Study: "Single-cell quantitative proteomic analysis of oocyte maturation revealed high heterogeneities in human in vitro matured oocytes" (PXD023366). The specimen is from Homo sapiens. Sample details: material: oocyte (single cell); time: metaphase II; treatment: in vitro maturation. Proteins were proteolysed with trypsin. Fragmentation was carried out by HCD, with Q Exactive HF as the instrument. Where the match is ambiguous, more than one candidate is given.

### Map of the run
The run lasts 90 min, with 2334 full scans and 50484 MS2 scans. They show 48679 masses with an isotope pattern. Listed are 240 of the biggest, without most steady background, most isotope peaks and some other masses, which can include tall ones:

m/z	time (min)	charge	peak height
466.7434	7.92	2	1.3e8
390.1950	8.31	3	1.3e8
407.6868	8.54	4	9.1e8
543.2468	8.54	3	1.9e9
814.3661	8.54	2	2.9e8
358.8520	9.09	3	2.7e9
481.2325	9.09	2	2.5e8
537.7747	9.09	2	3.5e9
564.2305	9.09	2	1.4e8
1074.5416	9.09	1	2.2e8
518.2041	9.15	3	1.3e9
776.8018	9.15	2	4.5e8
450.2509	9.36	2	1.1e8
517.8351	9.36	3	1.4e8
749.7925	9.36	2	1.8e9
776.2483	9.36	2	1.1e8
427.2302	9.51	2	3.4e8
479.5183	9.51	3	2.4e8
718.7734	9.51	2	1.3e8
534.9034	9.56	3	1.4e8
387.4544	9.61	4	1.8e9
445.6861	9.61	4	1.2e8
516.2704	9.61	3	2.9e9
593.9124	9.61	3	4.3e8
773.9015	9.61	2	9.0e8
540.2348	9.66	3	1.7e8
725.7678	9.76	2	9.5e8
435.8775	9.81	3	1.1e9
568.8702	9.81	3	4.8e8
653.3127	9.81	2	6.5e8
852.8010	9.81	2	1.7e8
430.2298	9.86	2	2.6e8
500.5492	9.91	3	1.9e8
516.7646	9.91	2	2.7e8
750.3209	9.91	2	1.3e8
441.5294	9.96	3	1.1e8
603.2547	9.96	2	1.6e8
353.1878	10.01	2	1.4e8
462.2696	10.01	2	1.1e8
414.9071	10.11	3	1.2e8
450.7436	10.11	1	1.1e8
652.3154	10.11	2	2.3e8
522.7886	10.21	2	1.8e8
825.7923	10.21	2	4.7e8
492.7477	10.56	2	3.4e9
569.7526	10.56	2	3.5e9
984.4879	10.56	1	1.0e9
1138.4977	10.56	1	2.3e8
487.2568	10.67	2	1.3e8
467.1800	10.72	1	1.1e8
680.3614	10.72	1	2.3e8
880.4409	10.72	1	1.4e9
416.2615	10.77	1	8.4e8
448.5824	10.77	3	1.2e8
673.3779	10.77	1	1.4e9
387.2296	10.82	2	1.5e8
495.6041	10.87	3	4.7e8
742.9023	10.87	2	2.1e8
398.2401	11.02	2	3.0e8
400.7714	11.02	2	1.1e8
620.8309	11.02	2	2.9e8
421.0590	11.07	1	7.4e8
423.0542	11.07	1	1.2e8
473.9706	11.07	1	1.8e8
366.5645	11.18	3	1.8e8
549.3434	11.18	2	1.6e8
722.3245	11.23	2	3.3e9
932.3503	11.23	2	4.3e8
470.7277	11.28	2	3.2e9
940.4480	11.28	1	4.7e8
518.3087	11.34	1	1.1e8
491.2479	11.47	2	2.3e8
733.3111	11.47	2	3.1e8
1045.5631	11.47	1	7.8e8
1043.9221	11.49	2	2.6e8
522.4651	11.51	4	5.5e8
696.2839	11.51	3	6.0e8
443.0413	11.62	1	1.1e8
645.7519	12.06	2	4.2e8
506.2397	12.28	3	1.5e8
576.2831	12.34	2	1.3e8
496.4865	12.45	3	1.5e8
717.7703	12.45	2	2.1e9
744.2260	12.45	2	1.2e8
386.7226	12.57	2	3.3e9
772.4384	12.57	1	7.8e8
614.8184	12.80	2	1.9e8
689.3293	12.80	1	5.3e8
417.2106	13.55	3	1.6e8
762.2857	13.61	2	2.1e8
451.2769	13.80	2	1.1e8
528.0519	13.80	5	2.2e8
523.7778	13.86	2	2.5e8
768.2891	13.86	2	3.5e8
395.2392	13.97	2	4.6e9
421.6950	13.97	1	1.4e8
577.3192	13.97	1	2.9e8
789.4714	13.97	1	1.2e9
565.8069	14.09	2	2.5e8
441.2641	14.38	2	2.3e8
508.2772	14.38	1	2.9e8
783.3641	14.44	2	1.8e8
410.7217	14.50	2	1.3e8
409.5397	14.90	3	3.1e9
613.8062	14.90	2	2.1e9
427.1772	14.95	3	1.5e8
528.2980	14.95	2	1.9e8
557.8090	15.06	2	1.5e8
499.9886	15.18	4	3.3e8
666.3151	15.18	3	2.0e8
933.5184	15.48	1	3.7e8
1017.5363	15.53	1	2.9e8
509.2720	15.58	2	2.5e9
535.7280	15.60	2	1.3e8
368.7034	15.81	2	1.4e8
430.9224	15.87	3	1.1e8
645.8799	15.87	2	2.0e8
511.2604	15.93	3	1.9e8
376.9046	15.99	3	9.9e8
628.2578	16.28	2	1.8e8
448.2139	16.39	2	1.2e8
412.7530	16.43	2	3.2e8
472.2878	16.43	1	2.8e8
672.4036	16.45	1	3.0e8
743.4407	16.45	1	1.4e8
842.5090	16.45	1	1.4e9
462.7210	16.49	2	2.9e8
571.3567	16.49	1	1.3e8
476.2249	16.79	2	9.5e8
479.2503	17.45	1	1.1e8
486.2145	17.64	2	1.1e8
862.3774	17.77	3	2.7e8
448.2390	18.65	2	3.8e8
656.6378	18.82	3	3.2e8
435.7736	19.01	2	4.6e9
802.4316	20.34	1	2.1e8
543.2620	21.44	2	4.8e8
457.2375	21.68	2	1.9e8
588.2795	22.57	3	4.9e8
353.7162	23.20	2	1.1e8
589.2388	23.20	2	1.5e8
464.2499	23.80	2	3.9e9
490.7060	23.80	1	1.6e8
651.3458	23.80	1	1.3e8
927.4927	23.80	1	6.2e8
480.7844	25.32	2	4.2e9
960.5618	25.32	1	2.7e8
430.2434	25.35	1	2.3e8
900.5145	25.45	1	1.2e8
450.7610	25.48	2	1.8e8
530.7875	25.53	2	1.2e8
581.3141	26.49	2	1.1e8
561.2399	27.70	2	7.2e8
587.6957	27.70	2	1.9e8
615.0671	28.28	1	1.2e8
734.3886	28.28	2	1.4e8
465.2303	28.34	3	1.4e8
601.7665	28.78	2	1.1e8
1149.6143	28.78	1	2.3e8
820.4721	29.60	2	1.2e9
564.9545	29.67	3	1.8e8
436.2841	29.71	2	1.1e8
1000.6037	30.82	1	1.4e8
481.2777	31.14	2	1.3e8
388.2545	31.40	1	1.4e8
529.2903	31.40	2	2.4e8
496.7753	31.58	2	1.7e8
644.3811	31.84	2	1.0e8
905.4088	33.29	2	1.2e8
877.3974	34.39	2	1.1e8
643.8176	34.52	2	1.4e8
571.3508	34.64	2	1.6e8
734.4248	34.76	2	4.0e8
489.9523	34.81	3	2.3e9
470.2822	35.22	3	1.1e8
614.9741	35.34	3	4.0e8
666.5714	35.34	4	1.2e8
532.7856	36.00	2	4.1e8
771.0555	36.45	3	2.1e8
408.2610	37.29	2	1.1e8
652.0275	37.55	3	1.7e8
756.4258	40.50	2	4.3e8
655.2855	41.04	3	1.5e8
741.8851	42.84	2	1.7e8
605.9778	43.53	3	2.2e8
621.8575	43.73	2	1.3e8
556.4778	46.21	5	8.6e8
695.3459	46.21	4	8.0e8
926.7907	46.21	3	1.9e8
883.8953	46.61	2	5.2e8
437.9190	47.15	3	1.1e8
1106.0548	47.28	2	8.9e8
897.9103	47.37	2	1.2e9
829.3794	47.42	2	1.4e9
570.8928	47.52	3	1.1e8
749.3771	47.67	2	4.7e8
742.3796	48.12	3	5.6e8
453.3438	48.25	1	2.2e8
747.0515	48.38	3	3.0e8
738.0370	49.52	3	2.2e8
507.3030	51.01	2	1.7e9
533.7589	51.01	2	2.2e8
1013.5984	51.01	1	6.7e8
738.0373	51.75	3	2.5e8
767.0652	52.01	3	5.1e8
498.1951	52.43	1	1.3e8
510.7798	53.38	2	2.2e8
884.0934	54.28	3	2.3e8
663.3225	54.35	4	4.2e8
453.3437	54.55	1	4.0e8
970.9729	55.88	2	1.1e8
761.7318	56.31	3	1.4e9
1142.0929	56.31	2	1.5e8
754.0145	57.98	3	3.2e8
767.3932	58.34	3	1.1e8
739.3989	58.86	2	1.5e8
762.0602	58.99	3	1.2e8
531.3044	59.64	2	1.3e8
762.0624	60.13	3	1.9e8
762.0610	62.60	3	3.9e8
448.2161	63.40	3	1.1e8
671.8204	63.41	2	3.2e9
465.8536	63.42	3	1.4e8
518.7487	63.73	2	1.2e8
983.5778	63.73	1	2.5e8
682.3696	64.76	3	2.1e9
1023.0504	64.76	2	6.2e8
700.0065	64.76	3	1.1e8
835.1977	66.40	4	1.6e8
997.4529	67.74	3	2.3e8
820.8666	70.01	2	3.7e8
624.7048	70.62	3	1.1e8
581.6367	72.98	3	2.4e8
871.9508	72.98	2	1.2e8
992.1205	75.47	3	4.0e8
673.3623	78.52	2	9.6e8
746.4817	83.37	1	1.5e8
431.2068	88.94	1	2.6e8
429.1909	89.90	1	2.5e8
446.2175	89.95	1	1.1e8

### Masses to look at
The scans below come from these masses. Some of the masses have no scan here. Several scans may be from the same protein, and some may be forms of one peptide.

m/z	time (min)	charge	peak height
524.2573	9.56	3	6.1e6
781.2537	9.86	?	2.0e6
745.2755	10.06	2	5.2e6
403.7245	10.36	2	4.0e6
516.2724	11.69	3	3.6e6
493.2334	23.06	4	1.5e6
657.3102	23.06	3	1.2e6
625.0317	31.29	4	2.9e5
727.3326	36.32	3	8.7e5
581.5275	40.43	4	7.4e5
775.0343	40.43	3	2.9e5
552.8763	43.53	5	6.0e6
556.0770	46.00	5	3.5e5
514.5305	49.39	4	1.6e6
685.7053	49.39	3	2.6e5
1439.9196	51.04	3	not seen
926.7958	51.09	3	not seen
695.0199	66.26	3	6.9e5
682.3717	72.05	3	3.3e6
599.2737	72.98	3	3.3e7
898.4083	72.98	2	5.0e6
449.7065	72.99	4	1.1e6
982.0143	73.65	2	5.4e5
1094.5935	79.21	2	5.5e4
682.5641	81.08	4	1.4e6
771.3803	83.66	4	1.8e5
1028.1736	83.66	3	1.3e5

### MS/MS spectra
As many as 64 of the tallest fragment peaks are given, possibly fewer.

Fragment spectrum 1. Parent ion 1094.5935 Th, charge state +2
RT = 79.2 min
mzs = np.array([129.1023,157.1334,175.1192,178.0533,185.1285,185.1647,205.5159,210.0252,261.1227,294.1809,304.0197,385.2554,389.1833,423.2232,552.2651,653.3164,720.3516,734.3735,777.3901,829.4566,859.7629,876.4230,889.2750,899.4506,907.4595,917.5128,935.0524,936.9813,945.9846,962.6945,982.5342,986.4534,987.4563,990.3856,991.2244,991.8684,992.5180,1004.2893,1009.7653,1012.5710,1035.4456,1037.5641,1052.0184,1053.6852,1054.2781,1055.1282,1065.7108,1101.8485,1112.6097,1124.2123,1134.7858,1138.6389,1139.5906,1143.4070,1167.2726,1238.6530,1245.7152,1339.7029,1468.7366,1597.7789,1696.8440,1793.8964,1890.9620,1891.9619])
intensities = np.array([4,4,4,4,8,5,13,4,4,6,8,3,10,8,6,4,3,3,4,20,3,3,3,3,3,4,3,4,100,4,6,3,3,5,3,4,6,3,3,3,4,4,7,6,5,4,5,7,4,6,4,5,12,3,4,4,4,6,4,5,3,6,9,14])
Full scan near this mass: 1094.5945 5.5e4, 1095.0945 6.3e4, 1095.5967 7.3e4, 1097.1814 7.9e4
Likeliest peptide: ALIPPVEETVFYPSPYPIR, near certain, 99%
Fragment matches:
175.1192 y1+
385.2554 y3+
829.4566 y7+
992.5180 y8+
1139.5906 y9+
1238.6530 y10+
1339.7029 y11+
1468.7366 y12+
1597.7789 y13+
1696.8440 y14+
1793.8964 y15+
1890.9620 y16+
945.9846 y16++
185.1285 b2+
936.9813 y16-H2O++
157.1334 a2+
261.1227 internal YP
294.1809 internal PPV
423.2232 internal PPVE
552.2651 internal PPVEE
653.3164 internal PPVEET
1891.9619 y16+ 13C

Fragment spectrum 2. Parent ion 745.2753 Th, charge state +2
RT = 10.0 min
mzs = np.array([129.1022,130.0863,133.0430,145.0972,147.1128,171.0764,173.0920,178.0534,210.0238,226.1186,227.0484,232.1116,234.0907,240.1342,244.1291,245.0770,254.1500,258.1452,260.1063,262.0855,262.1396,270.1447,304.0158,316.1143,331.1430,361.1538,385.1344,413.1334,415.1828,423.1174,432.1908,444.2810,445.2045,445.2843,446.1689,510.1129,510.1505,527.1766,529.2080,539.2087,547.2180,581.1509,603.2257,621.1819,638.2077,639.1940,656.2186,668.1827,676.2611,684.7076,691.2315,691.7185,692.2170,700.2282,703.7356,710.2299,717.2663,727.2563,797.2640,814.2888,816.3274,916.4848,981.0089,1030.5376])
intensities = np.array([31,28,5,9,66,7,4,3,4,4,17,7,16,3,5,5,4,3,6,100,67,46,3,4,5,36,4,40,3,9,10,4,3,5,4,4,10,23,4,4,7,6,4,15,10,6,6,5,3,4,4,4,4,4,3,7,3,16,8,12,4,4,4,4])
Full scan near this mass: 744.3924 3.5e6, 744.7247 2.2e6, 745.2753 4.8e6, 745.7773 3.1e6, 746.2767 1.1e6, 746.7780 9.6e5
Likeliest peptide: TC(cam)VADESAENC(triox)DK, very likely, 90%
Fragment matches:
147.1128 y1+
262.1396 y2+
413.1334 y3+
527.1766 y4+
656.2186 y5+
727.2563 y6+
814.2888 y7+
262.0855 b2+
361.1538 b3+
432.1908 b4+
547.2180 b5+
676.2611 b6+
129.1022 y1-H2O+
130.0863 y1-NH3+
244.1291 y2-H2O+
510.1505 y4-NH3+
638.2077 y5-H2O+
639.1940 y5-NH3+
710.2299 y6-NH3+
797.2640 y7-NH3+
529.2080 b5-H2O+
234.0907 a2+
232.1116 internal C(cam)V-CO
245.0770 internal DE
260.1063 internal C(cam)V
316.1143 internal ADE
331.1430 internal C(cam)VA
415.1828 internal VADE
446.1689 internal C(cam)VAD
510.1129 internal ENC(triox)D
133.0430 imm(C(cam))

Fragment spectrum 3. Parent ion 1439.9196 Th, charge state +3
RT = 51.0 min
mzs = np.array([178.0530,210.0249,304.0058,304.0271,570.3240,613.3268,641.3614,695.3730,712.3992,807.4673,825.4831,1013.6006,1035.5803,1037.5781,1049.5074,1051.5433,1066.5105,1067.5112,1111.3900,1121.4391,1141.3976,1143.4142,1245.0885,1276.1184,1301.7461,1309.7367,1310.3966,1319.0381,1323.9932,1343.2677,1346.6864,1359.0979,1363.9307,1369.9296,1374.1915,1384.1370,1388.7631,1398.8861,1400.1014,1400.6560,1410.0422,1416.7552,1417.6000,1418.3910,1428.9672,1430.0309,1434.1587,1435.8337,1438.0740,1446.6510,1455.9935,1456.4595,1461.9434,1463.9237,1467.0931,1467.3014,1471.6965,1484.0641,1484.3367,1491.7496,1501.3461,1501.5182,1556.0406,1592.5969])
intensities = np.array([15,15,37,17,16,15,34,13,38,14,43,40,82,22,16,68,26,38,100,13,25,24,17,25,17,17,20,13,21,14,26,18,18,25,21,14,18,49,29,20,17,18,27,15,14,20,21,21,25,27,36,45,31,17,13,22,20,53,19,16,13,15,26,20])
Likeliest peptide: unassigned

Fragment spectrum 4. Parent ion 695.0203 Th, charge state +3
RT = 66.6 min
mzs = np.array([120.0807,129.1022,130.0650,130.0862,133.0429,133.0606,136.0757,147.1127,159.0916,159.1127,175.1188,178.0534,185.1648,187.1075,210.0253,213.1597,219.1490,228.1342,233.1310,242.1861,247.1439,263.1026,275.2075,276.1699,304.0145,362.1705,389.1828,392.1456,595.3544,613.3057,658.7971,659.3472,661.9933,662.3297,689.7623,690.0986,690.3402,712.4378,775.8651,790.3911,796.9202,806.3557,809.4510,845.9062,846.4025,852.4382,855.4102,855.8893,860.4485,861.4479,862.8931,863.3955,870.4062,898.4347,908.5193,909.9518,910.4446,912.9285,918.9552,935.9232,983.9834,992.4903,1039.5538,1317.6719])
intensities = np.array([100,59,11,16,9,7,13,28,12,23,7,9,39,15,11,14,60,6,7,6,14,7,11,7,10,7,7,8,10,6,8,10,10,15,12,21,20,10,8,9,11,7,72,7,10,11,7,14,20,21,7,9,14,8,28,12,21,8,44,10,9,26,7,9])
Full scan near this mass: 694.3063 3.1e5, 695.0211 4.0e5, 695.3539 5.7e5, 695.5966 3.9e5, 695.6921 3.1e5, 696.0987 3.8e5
Likeliest peptide: VFDEFKPLVEEPQNLIK with a calcium ion in place of two protons (+37.947 Da); the site is not settled, very likely, 90%
Fragment matches:
147.1127 y1+
712.4378 y6+
1317.6719 y11+
796.9202 y13++
861.4479 y14++
918.9552 y15++
992.4903 y16++
661.9933 y16+++
247.1439 b2+
362.1705 b3+
855.8893 b14++
129.1022 y1-H2O+
130.0862 y1-NH3+
242.1861 y2-H2O+
852.4382 y14-H2O++
909.9518 y15-H2O++
910.4446 y15-NH3++
983.9834 y16-NH3++
846.4025 b7-NH3+
219.1490 a2+
185.1648 internal LV-CO
213.1597 internal LV
228.1342 internal NL
263.1026 internal FD
276.1699 internal FK
392.1456 internal FDE
120.0807 imm(F)
662.3297 y16+++ 13C

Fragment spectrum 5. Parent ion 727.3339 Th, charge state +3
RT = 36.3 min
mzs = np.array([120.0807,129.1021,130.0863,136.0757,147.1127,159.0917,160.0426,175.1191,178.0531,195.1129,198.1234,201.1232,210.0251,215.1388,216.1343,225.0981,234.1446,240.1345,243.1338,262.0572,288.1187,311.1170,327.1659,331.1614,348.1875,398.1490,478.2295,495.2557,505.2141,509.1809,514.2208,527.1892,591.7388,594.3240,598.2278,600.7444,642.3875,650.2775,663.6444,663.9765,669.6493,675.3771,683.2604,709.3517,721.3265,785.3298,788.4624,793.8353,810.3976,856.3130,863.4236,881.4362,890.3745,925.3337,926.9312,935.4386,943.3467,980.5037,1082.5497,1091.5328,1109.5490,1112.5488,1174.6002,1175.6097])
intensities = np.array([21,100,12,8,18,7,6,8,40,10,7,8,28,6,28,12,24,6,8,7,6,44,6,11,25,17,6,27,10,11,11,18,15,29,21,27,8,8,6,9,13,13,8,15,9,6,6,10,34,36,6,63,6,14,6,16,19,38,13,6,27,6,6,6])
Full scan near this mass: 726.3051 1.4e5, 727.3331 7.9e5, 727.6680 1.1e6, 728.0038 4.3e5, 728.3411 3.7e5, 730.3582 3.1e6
Likeliest peptide: (ac)-MHSEAEESKEVATDVFNSK, near certain, 99%
Fragment matches:
147.1127 y1+
234.1446 y2+
348.1875 y3+
495.2557 y4+
594.3240 y5+
709.3517 y6+
810.3976 y7+
881.4362 y8+
980.5037 y9+
1109.5490 y10+
935.4386 y17++
669.6493 y18+++
311.1170 b2+
398.1490 b3+
527.1892 b4+
598.2278 b5+
856.3130 b7+
943.3467 b8+
600.7444 b10++
650.2775 b11++
793.8353 b14++
129.1021 y1-H2O+
130.0863 y1-NH3+
216.1343 y2-H2O+
331.1614 y3-NH3+
478.2295 y4-NH3+
863.4236 y8-H2O+
1091.5328 y10-H2O+
926.9312 y17-NH3++
509.1809 b4-H2O+
925.3337 b8-H2O+
591.7388 b10-H2O++
721.3265 p-H2O+++
225.0981 internal HS
288.1187 internal SEA
120.0807 imm(F)

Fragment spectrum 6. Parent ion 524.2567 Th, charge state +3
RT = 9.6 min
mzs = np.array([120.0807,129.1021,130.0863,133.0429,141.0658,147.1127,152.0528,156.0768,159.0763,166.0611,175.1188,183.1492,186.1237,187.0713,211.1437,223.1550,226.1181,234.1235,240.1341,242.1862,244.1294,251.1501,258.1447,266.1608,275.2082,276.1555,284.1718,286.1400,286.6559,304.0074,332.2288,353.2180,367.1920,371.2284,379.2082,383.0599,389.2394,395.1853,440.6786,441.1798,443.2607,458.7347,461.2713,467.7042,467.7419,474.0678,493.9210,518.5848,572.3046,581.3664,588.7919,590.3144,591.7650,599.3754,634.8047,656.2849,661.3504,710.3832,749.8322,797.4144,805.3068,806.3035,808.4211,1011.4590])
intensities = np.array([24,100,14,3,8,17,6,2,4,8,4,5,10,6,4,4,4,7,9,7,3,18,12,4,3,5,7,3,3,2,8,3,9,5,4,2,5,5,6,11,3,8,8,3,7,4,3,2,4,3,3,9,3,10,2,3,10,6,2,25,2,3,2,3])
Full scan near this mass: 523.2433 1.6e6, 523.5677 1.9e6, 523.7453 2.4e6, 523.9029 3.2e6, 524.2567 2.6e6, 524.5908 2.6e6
Likeliest peptide: LKEC(cam)C(cam)EKPLLEK and an aluminium ion in place of three protons (+23.958 Da), position not fixed by the fragments, very likely, 90%
Fragment matches:
147.1127 y1+
276.1555 y2+
389.2394 y3+
599.3754 y5+
588.7919 y9++
242.1862 b2+
395.1853 b3+
591.7650 b9++
129.1021 y1-H2O+
130.0863 y1-NH3+
258.1447 y2-H2O+
371.2284 y3-H2O+
581.3664 y5-H2O+
656.2849 y10-H2O++
367.1920 a3+
518.5848 p-NH3+++
474.0678 internal E(al)C(cam)C(cam)
133.0429 imm(C(cam))

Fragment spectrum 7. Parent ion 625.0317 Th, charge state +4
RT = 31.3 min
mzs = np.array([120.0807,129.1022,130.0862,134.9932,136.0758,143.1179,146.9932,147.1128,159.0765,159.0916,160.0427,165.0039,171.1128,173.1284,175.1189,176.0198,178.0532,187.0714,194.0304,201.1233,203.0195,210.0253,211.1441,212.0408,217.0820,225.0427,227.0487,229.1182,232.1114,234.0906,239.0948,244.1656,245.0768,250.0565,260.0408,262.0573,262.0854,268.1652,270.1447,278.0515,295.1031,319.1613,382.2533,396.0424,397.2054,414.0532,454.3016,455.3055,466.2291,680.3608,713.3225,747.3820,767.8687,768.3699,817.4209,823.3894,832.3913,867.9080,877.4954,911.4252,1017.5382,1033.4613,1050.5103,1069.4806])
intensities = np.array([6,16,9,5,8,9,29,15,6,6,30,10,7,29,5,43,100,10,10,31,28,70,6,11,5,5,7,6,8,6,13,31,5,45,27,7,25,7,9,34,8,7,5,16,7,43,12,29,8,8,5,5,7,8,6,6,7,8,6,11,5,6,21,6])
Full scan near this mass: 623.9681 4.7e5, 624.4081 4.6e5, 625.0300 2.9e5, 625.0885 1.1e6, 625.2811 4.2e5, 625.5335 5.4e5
Likeliest peptide: TC(cam)VADESAENC(cam)DKSLHTLFGDK, very likely, 90%
Fragment matches:
147.1128 y1+
319.1613 y3+
466.2291 y4+
680.3608 y6+
817.4209 y7+
1017.5382 y9+
767.8687 y13++
832.3913 y14++
867.9080 y15++
911.4252 y16++
1033.4613 y18++
262.0854 b2+
129.1022 y1-H2O+
130.0862 y1-NH3+
823.3894 y14-H2O++
234.0906 a2+
120.0807 imm(F)
768.3699 y13++ 13C

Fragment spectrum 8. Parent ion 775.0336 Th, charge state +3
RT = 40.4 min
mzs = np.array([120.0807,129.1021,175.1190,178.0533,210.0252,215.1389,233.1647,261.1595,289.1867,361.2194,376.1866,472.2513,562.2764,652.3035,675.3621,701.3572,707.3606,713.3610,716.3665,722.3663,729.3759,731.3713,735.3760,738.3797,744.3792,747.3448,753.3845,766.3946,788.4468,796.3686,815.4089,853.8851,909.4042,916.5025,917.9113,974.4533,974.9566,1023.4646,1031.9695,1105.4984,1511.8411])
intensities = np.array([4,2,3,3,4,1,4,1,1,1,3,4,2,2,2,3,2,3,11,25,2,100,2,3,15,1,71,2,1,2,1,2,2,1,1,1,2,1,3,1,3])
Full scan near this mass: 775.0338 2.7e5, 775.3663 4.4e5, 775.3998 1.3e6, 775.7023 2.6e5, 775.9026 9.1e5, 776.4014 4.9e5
Likeliest peptide: IFDLQDWTQEDERDKDAAK, very likely, 90%
Fragment matches:
289.1867 y3+
796.3686 y13++
853.8851 y14++
917.9113 y15++
974.4533 y16++
1031.9695 y17++
1105.4984 y18++
261.1595 b2+
376.1866 b3+
129.1021 y1-H2O+
909.4042 y15-NH3++
1023.4646 y17-NH3++
233.1647 a2+
120.0807 imm(F)
974.9566 y16++ 13C
Probably mixed in: IEDAGM(ox)QLLC(cam)GGLR (2+), giving y1+ 175.1190, y5+ 562.2764, y6+ 675.3621, y7+ 788.4468, y8+ 916.5025

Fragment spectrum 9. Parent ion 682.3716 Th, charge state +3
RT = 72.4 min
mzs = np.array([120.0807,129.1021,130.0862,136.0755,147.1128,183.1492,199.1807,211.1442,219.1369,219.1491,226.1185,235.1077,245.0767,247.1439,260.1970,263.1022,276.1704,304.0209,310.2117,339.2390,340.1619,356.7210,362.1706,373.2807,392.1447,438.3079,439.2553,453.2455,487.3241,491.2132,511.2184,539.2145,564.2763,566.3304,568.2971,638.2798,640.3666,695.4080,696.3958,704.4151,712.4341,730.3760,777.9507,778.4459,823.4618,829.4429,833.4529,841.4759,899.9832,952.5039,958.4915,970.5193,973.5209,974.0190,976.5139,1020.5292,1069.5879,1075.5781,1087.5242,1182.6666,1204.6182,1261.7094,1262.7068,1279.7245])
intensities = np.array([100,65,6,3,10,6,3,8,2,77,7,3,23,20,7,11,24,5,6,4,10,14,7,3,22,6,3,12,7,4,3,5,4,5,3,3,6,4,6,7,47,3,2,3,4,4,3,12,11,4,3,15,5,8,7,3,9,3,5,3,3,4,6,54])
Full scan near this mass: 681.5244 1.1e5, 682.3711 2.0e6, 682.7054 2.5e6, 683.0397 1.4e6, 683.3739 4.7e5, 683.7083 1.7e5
Against scan 4, the neutral mass is about 37.95 Da lighter. The peaks in common include that scan's b2+, b3+, y1+ and y6+. Moved by the same mass, divided by the ion's charge: scan 4's y11+ to 1279.7245, y13++ to 777.9507, y15++ to 899.9832, y16++ to 973.5209.
Likeliest peptide: VFDEFKPLVEEPQNLIK, near certain, 99%
Fragment matches:
147.1128 y1+
260.1970 y2+
373.2807 y3+
487.3241 y4+
712.4341 y6+
356.7210 y6++
841.4759 y7+
970.5193 y8+
1069.5879 y9+
1182.6666 y10+
1279.7245 y11+
640.3666 y11++
704.4151 y12++
777.9507 y13++
899.9832 y15++
973.5209 y16++
247.1439 b2+
362.1706 b3+
491.2132 b4+
638.2798 b5+
976.5139 b8+
1075.5781 b9+
1204.6182 b10+
129.1021 y1-H2O+
130.0862 y1-NH3+
695.4080 y6-NH3+
823.4618 y7-H2O+
952.5039 y8-H2O+
1261.7094 y11-H2O+
1262.7068 y11-NH3+
219.1491 a2+
183.1492 internal PL-CO
211.1442 internal PL
226.1185 internal PQ
235.1077 internal FD-CO
245.0767 internal DE
263.1022 internal FD
276.1704 internal FK
310.2117 internal PLV
339.2390 internal KPL
340.1619 internal PQN
392.1447 internal FDE
438.3079 internal KPLV
439.2553 internal PLVE
453.2455 internal PQNL
539.2145 internal FDEF
566.3304 internal PQNLI
568.2971 internal PLVEE
120.0807 imm(F)
778.4459 y13++ 13C
974.0190 y16++ 13C

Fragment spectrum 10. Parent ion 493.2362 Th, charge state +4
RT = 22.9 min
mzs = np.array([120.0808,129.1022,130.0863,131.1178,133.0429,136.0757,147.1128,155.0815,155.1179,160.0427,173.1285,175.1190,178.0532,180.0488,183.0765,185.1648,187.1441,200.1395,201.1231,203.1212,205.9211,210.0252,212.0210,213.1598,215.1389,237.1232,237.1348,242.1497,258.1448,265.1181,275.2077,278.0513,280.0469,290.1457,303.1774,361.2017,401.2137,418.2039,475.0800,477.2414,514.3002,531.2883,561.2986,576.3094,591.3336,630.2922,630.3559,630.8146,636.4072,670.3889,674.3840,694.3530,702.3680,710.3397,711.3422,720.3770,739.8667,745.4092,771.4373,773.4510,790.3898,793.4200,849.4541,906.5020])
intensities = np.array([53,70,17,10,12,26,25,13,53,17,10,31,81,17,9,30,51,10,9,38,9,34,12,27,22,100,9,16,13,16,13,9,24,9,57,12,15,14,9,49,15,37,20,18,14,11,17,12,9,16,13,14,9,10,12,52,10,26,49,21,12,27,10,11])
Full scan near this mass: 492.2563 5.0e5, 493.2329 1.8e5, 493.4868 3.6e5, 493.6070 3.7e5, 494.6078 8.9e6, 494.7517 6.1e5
Likeliest peptide: VMC(cam)TAFHDNEETFLKK, very likely, 90%
Fragment matches:
147.1128 y1+
275.2077 y2+
636.4072 y5+
630.8146 y10++
739.8667 y12++
790.3898 y13++
129.1022 y1-H2O+
130.0863 y1-NH3+
203.1212 a2+
120.0808 imm(F)
133.0429 imm(C(cam))

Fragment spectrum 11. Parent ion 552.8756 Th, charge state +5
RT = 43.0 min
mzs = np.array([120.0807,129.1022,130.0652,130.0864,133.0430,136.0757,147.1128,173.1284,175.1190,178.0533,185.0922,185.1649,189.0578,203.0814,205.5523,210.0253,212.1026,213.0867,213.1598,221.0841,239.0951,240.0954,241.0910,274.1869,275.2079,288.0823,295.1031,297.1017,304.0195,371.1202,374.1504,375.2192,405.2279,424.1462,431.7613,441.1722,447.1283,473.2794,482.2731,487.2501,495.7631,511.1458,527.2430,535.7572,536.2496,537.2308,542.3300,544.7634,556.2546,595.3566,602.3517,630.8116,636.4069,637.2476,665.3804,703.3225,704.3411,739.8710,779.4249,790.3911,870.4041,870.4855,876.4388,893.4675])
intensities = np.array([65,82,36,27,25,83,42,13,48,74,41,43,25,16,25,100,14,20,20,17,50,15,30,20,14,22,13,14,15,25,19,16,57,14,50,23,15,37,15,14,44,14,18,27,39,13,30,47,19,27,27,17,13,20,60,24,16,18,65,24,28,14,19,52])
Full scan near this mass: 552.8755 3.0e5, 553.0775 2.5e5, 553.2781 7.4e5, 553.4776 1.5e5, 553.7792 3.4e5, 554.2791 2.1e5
Likeliest peptide: none found

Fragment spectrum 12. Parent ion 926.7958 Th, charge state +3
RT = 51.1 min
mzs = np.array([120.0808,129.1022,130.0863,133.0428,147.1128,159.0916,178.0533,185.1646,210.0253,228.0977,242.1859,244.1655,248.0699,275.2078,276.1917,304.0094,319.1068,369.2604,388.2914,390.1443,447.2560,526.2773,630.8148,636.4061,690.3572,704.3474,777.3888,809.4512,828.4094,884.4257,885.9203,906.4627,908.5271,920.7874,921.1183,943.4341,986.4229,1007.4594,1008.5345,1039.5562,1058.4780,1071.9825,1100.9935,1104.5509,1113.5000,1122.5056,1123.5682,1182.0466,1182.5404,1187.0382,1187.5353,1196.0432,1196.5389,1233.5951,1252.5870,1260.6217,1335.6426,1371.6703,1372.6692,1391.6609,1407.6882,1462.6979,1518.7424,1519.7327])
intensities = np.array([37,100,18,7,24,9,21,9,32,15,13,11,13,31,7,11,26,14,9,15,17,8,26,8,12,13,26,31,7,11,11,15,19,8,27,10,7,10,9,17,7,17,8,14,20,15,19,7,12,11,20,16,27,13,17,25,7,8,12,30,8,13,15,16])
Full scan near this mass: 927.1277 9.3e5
Against scan 10, this peptide measures about 808.45 Da heavier. Shared peaks include that scan's y1+, y2+, y5+ and y10++.
Likeliest peptide: LVRPEVDVMC(cam)TAFHDNEETFLKK, near certain, 99%
Fragment matches:
147.1128 y1+
275.2078 y2+
388.2914 y3+
636.4061 y5+
1008.5345 y8+
1123.5682 y9+
1260.6217 y10+
630.8148 y10++
1407.6882 y11+
704.3474 y11++
369.2604 b3+
809.4512 b7+
908.5271 b8+
1039.5562 b9+
1371.6703 b12+
1518.7424 b13+
828.4094 b14++
885.9203 b15++
1007.4594 b17++
1071.9825 b18++
1122.5056 b19++
1196.0432 b20++
1252.5870 b21++
129.1022 y1-H2O+
130.0863 y1-NH3+
1113.5000 b19-H2O++
1187.0382 b20-H2O++
1187.5353 b20-NH3++
185.1646 a2+
920.7874 p-H2O+++
921.1183 p-NH3+++
242.1859 internal LK
120.0808 imm(F)
133.0428 imm(C(cam))
1196.5389 b20++ 13C
1372.6692 b12+ 13C
1519.7327 b13+ 13C

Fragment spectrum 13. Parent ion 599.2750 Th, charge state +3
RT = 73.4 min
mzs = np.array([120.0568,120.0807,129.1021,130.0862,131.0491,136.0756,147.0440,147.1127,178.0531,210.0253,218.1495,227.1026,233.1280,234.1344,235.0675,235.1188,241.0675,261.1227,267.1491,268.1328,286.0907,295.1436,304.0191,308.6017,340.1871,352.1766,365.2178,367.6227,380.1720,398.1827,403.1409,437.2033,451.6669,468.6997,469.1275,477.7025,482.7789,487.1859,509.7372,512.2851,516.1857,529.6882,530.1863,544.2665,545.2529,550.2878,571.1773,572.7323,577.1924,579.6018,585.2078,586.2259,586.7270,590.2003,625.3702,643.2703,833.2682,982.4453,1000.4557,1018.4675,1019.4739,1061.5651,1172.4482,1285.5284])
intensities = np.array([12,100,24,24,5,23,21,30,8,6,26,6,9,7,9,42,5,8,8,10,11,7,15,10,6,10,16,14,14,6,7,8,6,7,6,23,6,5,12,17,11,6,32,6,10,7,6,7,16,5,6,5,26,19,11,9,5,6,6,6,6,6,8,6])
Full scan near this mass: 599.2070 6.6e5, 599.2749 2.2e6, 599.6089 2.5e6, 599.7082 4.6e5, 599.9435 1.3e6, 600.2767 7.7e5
Likeliest peptide: HPYFYAPELLFFAK with an iron(III) ion in place of three protons (+52.911 Da) (unlocalised), very likely, 90%
Fragment matches:
147.1127 y1+
218.1495 y2+
365.2178 y3+
512.2851 y4+
625.3702 y5+
235.1188 b2+
398.1827 b3+
545.2529 b4+
529.6882 b8++
586.2259 b9++
129.1021 y1-H2O+
130.0862 y1-NH3+
380.1720 b3-H2O+
233.1280 internal PY-CO
261.1227 internal PY
267.1491 internal FF-CO
295.1436 internal FF
120.0807 imm(F)
136.0756 imm(Y)

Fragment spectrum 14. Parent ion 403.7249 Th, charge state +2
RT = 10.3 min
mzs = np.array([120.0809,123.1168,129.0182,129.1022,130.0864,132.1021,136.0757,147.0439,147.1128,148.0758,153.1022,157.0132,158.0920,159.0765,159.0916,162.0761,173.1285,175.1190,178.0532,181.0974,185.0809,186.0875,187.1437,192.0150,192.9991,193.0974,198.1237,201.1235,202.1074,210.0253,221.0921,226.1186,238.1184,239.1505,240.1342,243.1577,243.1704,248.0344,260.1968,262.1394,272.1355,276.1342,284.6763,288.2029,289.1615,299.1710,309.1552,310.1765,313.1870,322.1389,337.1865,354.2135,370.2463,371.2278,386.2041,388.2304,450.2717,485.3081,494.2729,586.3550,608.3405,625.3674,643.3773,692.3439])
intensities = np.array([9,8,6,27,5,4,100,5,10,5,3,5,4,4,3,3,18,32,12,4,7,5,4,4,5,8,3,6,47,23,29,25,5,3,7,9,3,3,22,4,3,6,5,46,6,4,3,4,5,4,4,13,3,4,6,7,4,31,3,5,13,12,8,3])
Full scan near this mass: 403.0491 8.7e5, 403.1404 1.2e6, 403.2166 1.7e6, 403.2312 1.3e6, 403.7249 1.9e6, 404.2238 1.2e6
Likeliest peptide: YGTPQKL, very likely, 95%
Fragment matches:
132.1021 y1+
260.1968 y2+
485.3081 y4+
243.1577 y4++
586.3550 y5+
643.3773 y6+
221.0921 b2+
322.1389 b3+
243.1704 y2-NH3+
370.2463 y3-H2O+
371.2278 y3-NH3+
284.6763 y5-H2O++
625.3674 y6-H2O+
313.1870 y6-H2O++
193.0974 a2+
354.2135 internal PQK
136.0757 imm(Y)

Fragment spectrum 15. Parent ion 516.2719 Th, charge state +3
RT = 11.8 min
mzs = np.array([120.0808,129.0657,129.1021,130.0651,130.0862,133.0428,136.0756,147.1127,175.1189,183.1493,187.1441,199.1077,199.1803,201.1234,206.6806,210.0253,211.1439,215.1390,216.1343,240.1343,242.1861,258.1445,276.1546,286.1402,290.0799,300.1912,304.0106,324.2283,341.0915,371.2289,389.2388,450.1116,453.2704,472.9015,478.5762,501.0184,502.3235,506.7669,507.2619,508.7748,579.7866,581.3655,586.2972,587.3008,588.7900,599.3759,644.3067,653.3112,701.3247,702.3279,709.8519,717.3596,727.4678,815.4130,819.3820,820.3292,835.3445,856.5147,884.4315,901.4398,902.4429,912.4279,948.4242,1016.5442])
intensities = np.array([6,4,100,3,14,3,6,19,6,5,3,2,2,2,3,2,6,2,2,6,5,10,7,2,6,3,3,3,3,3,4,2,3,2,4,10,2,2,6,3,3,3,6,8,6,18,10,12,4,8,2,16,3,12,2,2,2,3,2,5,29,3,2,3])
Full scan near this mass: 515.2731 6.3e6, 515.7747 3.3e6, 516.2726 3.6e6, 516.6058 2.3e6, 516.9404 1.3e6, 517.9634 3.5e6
Against scan 6, this peptide measures about 23.95 Da lighter. The peaks in common include that scan's b2+, y1+, y2+, y3+, y5+ and y9++. Moved by the same mass, divided by the ion's charge: that scan's b3+ to 371.2289, b9++ to 579.7866.
Likeliest peptide: LKEC(cam)C(cam)EKPLLEK, near certain, 99%
Fragment matches:
147.1127 y1+
276.1546 y2+
389.2388 y3+
502.3235 y4+
599.3759 y5+
300.1912 y5++
727.4678 y6+
856.5147 y7+
1016.5442 y8+
508.7748 y8++
588.7900 y9++
653.3112 y10++
717.3596 y11++
478.5762 y11+++
242.1861 b2+
371.2289 b3+
820.3292 b6+
948.4242 b7+
579.7866 b9++
129.1021 y1-H2O+
130.0862 y1-NH3+
258.1445 y2-H2O+
581.3655 y5-H2O+
644.3067 y10-H2O++
324.2283 internal PLL
450.1116 internal EC(cam)C(cam)
453.2704 internal PLLE
133.0428 imm(C(cam))

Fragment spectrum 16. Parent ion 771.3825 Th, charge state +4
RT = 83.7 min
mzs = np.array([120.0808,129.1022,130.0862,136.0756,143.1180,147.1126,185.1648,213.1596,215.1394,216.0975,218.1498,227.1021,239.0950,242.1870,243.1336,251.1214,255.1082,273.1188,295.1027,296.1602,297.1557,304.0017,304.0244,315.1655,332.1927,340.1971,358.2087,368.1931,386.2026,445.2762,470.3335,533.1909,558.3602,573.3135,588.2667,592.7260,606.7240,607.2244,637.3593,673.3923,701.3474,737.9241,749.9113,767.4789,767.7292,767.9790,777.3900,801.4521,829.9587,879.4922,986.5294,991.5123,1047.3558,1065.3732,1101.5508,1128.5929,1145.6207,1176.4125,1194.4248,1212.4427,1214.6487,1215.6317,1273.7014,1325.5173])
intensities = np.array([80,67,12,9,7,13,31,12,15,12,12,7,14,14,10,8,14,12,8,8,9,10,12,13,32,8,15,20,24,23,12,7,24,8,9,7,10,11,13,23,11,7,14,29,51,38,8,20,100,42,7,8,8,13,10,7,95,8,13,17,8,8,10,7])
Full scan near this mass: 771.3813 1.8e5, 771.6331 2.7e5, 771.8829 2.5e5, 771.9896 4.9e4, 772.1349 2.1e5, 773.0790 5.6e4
Likeliest peptide: ELASQPDVDGFLVGGASLKPEFVDIINAK + an iron(III) ion in place of three protons (+52.911 Da) (site open), very likely, 90%
Fragment matches:
147.1126 y1+
218.1498 y2+
332.1927 y3+
445.2762 y4+
558.3602 y5+
673.3923 y6+
1145.6207 y10+
573.3135 y10++
637.3593 y11++
801.4521 y15++
829.9587 y16++
879.4922 y17++
243.1336 b2+
1065.3732 b10+
1212.4427 b11+
1325.5173 b12+
129.1022 y1-H2O+
130.0862 y1-NH3+
315.1655 y3-NH3+
1128.5929 y10-NH3+
296.1602 b3-H2O+
1047.3558 b10-H2O+
1194.4248 b11-H2O+
215.1394 a2+
185.1648 internal LV-CO
213.1596 internal LV
216.0975 internal SQ
227.1021 internal PE
242.1870 internal LK
273.1188 internal GGAS
588.2667 internal PEFVD
701.3474 internal PEFVDI
120.0808 imm(F)

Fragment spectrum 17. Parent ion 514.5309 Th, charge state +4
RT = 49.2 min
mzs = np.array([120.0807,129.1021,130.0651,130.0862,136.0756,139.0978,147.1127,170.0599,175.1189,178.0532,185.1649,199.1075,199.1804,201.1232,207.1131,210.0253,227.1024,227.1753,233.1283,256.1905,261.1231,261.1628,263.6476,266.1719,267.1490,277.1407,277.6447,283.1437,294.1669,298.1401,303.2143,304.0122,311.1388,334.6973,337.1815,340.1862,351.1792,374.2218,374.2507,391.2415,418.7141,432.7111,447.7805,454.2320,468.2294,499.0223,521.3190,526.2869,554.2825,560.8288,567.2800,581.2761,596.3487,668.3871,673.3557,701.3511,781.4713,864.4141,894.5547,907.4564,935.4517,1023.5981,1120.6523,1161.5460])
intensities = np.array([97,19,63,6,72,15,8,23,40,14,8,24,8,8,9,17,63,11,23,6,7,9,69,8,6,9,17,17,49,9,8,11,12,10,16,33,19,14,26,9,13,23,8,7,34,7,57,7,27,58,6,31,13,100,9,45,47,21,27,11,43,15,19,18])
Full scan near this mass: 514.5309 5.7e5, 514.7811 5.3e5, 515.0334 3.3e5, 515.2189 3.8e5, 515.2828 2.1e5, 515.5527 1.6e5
Likeliest peptide: RHPYFYAPELLFFAKR, near certain, 99%
Fragment matches:
175.1189 y1+
303.2143 y2+
374.2507 y3+
521.3190 y4+
261.1628 y4++
668.3871 y5+
334.6973 y5++
781.4713 y6+
391.2415 y6++
894.5547 y7+
447.7805 y7++
1023.5981 y8+
1120.6523 y9+
560.8288 y9++
374.2218 y9+++
596.3487 y10++
294.1669 b2+
554.2825 b4+
277.6447 b4++
701.3511 b5+
351.1792 b5++
864.4141 b6+
432.7111 b6++
935.4517 b7+
468.2294 b7++
1161.5460 b9+
581.2761 b9++
277.1407 b2-NH3+
266.1719 a2+
526.2869 a4+
673.3557 a5+
907.4564 a7+
199.1075 internal PE-CO
199.1804 internal LL-CO
227.1024 internal PE
227.1753 internal LL
233.1283 internal PY-CO
261.1231 internal PY
283.1437 internal YF-CO
298.1401 internal APE
311.1388 internal YF
340.1862 internal PEL
120.0807 imm(F)
136.0756 imm(Y)

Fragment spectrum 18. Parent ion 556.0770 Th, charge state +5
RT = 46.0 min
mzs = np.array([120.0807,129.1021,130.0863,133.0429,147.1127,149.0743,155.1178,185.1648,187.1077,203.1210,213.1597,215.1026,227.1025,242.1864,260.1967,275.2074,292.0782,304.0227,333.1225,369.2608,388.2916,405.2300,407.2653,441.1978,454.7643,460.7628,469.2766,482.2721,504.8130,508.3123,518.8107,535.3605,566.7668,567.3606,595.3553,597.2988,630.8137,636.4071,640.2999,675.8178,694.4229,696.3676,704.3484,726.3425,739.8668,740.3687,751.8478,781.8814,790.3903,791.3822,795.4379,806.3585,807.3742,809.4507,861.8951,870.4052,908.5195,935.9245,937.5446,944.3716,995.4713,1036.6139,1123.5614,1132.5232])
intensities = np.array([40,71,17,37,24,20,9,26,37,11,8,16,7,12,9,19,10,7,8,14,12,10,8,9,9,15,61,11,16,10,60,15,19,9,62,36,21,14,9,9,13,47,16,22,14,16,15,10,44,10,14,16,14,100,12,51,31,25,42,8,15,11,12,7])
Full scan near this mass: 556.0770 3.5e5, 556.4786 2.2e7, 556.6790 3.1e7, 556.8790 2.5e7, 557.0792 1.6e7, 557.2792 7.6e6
Compared with scan 12, this peptide measures about 2.02 Da lighter. Shared peaks include that scan's b8+, y1+, y2+, y3+, y5+, y9+, y10++ and y11++.
Likeliest peptide: LVRPEVDVM(ox)C(cam)T(-h2o)AFHDNEETFLKK, very likely, 85%
Fragment matches:
147.1127 y1+
275.2074 y2+
388.2916 y3+
535.3605 y4+
636.4071 y5+
1123.5614 y9+
630.8137 y10++
704.3484 y11++
739.8668 y12++
213.1597 b2+
369.2608 b3+
595.3553 b5+
694.4229 b6+
809.4507 b7+
405.2300 b7++
908.5195 b8+
454.7643 b8++
129.1021 y1-H2O+
130.0863 y1-NH3+
185.1648 a2+
567.3606 a5+
441.1978 internal PEVD
482.2721 internal VRPE
120.0807 imm(F)
133.0429 imm(C(cam))
740.3687 y12++ 13C

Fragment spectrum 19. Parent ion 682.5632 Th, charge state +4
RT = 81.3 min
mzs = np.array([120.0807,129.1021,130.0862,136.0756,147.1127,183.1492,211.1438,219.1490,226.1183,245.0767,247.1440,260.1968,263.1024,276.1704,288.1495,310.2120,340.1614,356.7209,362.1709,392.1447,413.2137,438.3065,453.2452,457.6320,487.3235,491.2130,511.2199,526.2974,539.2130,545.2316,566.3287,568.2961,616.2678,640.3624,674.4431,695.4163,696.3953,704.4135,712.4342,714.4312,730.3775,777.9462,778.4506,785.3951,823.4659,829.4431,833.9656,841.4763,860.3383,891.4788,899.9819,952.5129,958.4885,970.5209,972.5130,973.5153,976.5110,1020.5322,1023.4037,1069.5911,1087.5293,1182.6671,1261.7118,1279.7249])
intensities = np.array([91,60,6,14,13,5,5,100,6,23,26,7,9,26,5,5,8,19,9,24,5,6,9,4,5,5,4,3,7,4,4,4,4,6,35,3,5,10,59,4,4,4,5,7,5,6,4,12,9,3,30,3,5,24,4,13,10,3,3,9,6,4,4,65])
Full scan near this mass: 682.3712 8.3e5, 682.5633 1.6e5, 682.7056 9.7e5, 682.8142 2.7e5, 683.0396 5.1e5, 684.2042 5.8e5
Likeliest peptide: unidentified

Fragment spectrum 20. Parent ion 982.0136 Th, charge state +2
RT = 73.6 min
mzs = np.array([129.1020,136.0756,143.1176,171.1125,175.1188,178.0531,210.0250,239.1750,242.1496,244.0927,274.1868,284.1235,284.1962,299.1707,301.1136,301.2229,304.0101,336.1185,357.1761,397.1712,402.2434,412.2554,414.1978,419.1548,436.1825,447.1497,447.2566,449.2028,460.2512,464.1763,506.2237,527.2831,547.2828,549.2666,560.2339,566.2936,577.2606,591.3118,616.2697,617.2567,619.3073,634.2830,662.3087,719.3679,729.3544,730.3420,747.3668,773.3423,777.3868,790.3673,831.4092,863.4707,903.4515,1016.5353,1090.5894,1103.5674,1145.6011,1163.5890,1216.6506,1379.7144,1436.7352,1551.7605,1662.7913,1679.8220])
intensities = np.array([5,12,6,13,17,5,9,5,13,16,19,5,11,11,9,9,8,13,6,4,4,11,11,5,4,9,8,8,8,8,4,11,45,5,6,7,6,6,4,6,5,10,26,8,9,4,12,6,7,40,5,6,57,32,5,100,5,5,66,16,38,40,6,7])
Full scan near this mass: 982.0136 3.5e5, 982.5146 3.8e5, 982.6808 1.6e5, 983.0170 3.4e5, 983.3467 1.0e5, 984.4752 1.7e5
Likeliest peptide: IGIQDGYLSLLQDSGEVR, near certain, 99%
Fragment matches:
175.1188 y1+
274.1868 y2+
460.2512 y4+
547.2828 y5+
662.3087 y6+
790.3673 y7+
903.4515 y8+
1016.5353 y9+
1103.5674 y10+
1216.6506 y11+
1379.7144 y12+
1436.7352 y13+
1551.7605 y14+
1679.8220 y15+
171.1125 b2+
284.1962 b3+
412.2554 b4+
527.2831 b5+
747.3668 b7+
773.3423 y7-NH3+
1662.7913 y15-NH3+
831.4092 y15-H2O++
566.2936 b6-H2O+
729.3544 b7-H2O+
730.3420 b7-NH3+
143.1176 a2+
719.3679 a7+
242.1496 internal IQ
244.0927 internal QD
299.1707 internal GIQ
301.1136 internal QDG
336.1185 internal DGY
357.1761 internal IQD
414.1978 internal GIQD
449.2028 internal DGYL
464.1763 internal QDGY
136.0756 imm(Y)

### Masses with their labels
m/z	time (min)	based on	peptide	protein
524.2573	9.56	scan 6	LKEC(cam)C(cam)EKPLLEK with an aluminium ion in place of three protons (+23.958 Da) (unlocalised)	ALB
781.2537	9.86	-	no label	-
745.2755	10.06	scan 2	TC(cam)VADESAENC(triox)DK	ALB
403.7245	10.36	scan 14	YGTPQKL	TXNDC17
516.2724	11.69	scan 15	LKEC(cam)C(cam)EKPLLEK	ALB
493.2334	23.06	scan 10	VMC(cam)TAFHDNEETFLKK	ALB
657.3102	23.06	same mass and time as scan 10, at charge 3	VMC(cam)TAFHDNEETFLKK	ALB
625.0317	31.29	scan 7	TC(cam)VADESAENC(cam)DKSLHTLFGDK	ALB
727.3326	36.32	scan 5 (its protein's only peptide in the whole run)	(ac)-MHSEAEESKEVATDVFNSK	TNFAIP8 (rests on one peptide)
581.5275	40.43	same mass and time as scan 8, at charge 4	IFDLQDWTQEDERDKDAAK	SUCLA2
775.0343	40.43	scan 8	IFDLQDWTQEDERDKDAAK	SUCLA2
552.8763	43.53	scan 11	no label	-
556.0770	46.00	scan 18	LVRPEVDVM(ox)C(cam)T(-h2o)AFHDNEETFLKK	ALB
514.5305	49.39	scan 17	RHPYFYAPELLFFAKR	ALB
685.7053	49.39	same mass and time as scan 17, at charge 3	RHPYFYAPELLFFAKR	ALB
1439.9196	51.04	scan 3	no label	-
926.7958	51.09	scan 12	LVRPEVDVMC(cam)TAFHDNEETFLKK	ALB
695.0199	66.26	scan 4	VFDEFKPLVEEPQNLIK and a calcium ion in place of two protons (+37.947 Da), position not fixed by the fragments	ALB
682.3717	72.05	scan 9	VFDEFKPLVEEPQNLIK	ALB
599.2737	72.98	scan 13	HPYFYAPELLFFAK and an iron(III) ion in place of three protons (+52.911 Da), position not fixed by the fragments	ALB
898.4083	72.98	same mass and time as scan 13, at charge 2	HPYFYAPELLFFAK with an iron(III) ion in place of three protons (+52.911 Da); the site is not settled	ALB
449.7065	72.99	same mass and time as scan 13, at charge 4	HPYFYAPELLFFAK with an iron(III) ion in place of three protons (+52.911 Da); the site is not settled	ALB
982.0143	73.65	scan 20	IGIQDGYLSLLQDSGEVR	EIF5A
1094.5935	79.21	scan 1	ALIPPVEETVFYPSPYPIR	PARL
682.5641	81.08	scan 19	no label	-
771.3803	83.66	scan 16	ELASQPDVDGFLVGGASLKPEFVDIINAK plus an iron(III) ion in place of three protons (+52.911 Da), site not determined	TPI1
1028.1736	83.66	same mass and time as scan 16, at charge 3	ELASQPDVDGFLVGGASLKPEFVDIINAK with an iron(III) ion in place of three protons (+52.911 Da) (unlocalised)	TPI1

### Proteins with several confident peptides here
- Scans 2, 4, 6, 7, 9, 10, 12, 13, 15, 17 and 18: 8 peptides of Albumin (ALB, P02768). These scans cover residues 76-97, 139-161, 169-184, 299-310 and 397-413 of its 609 residues.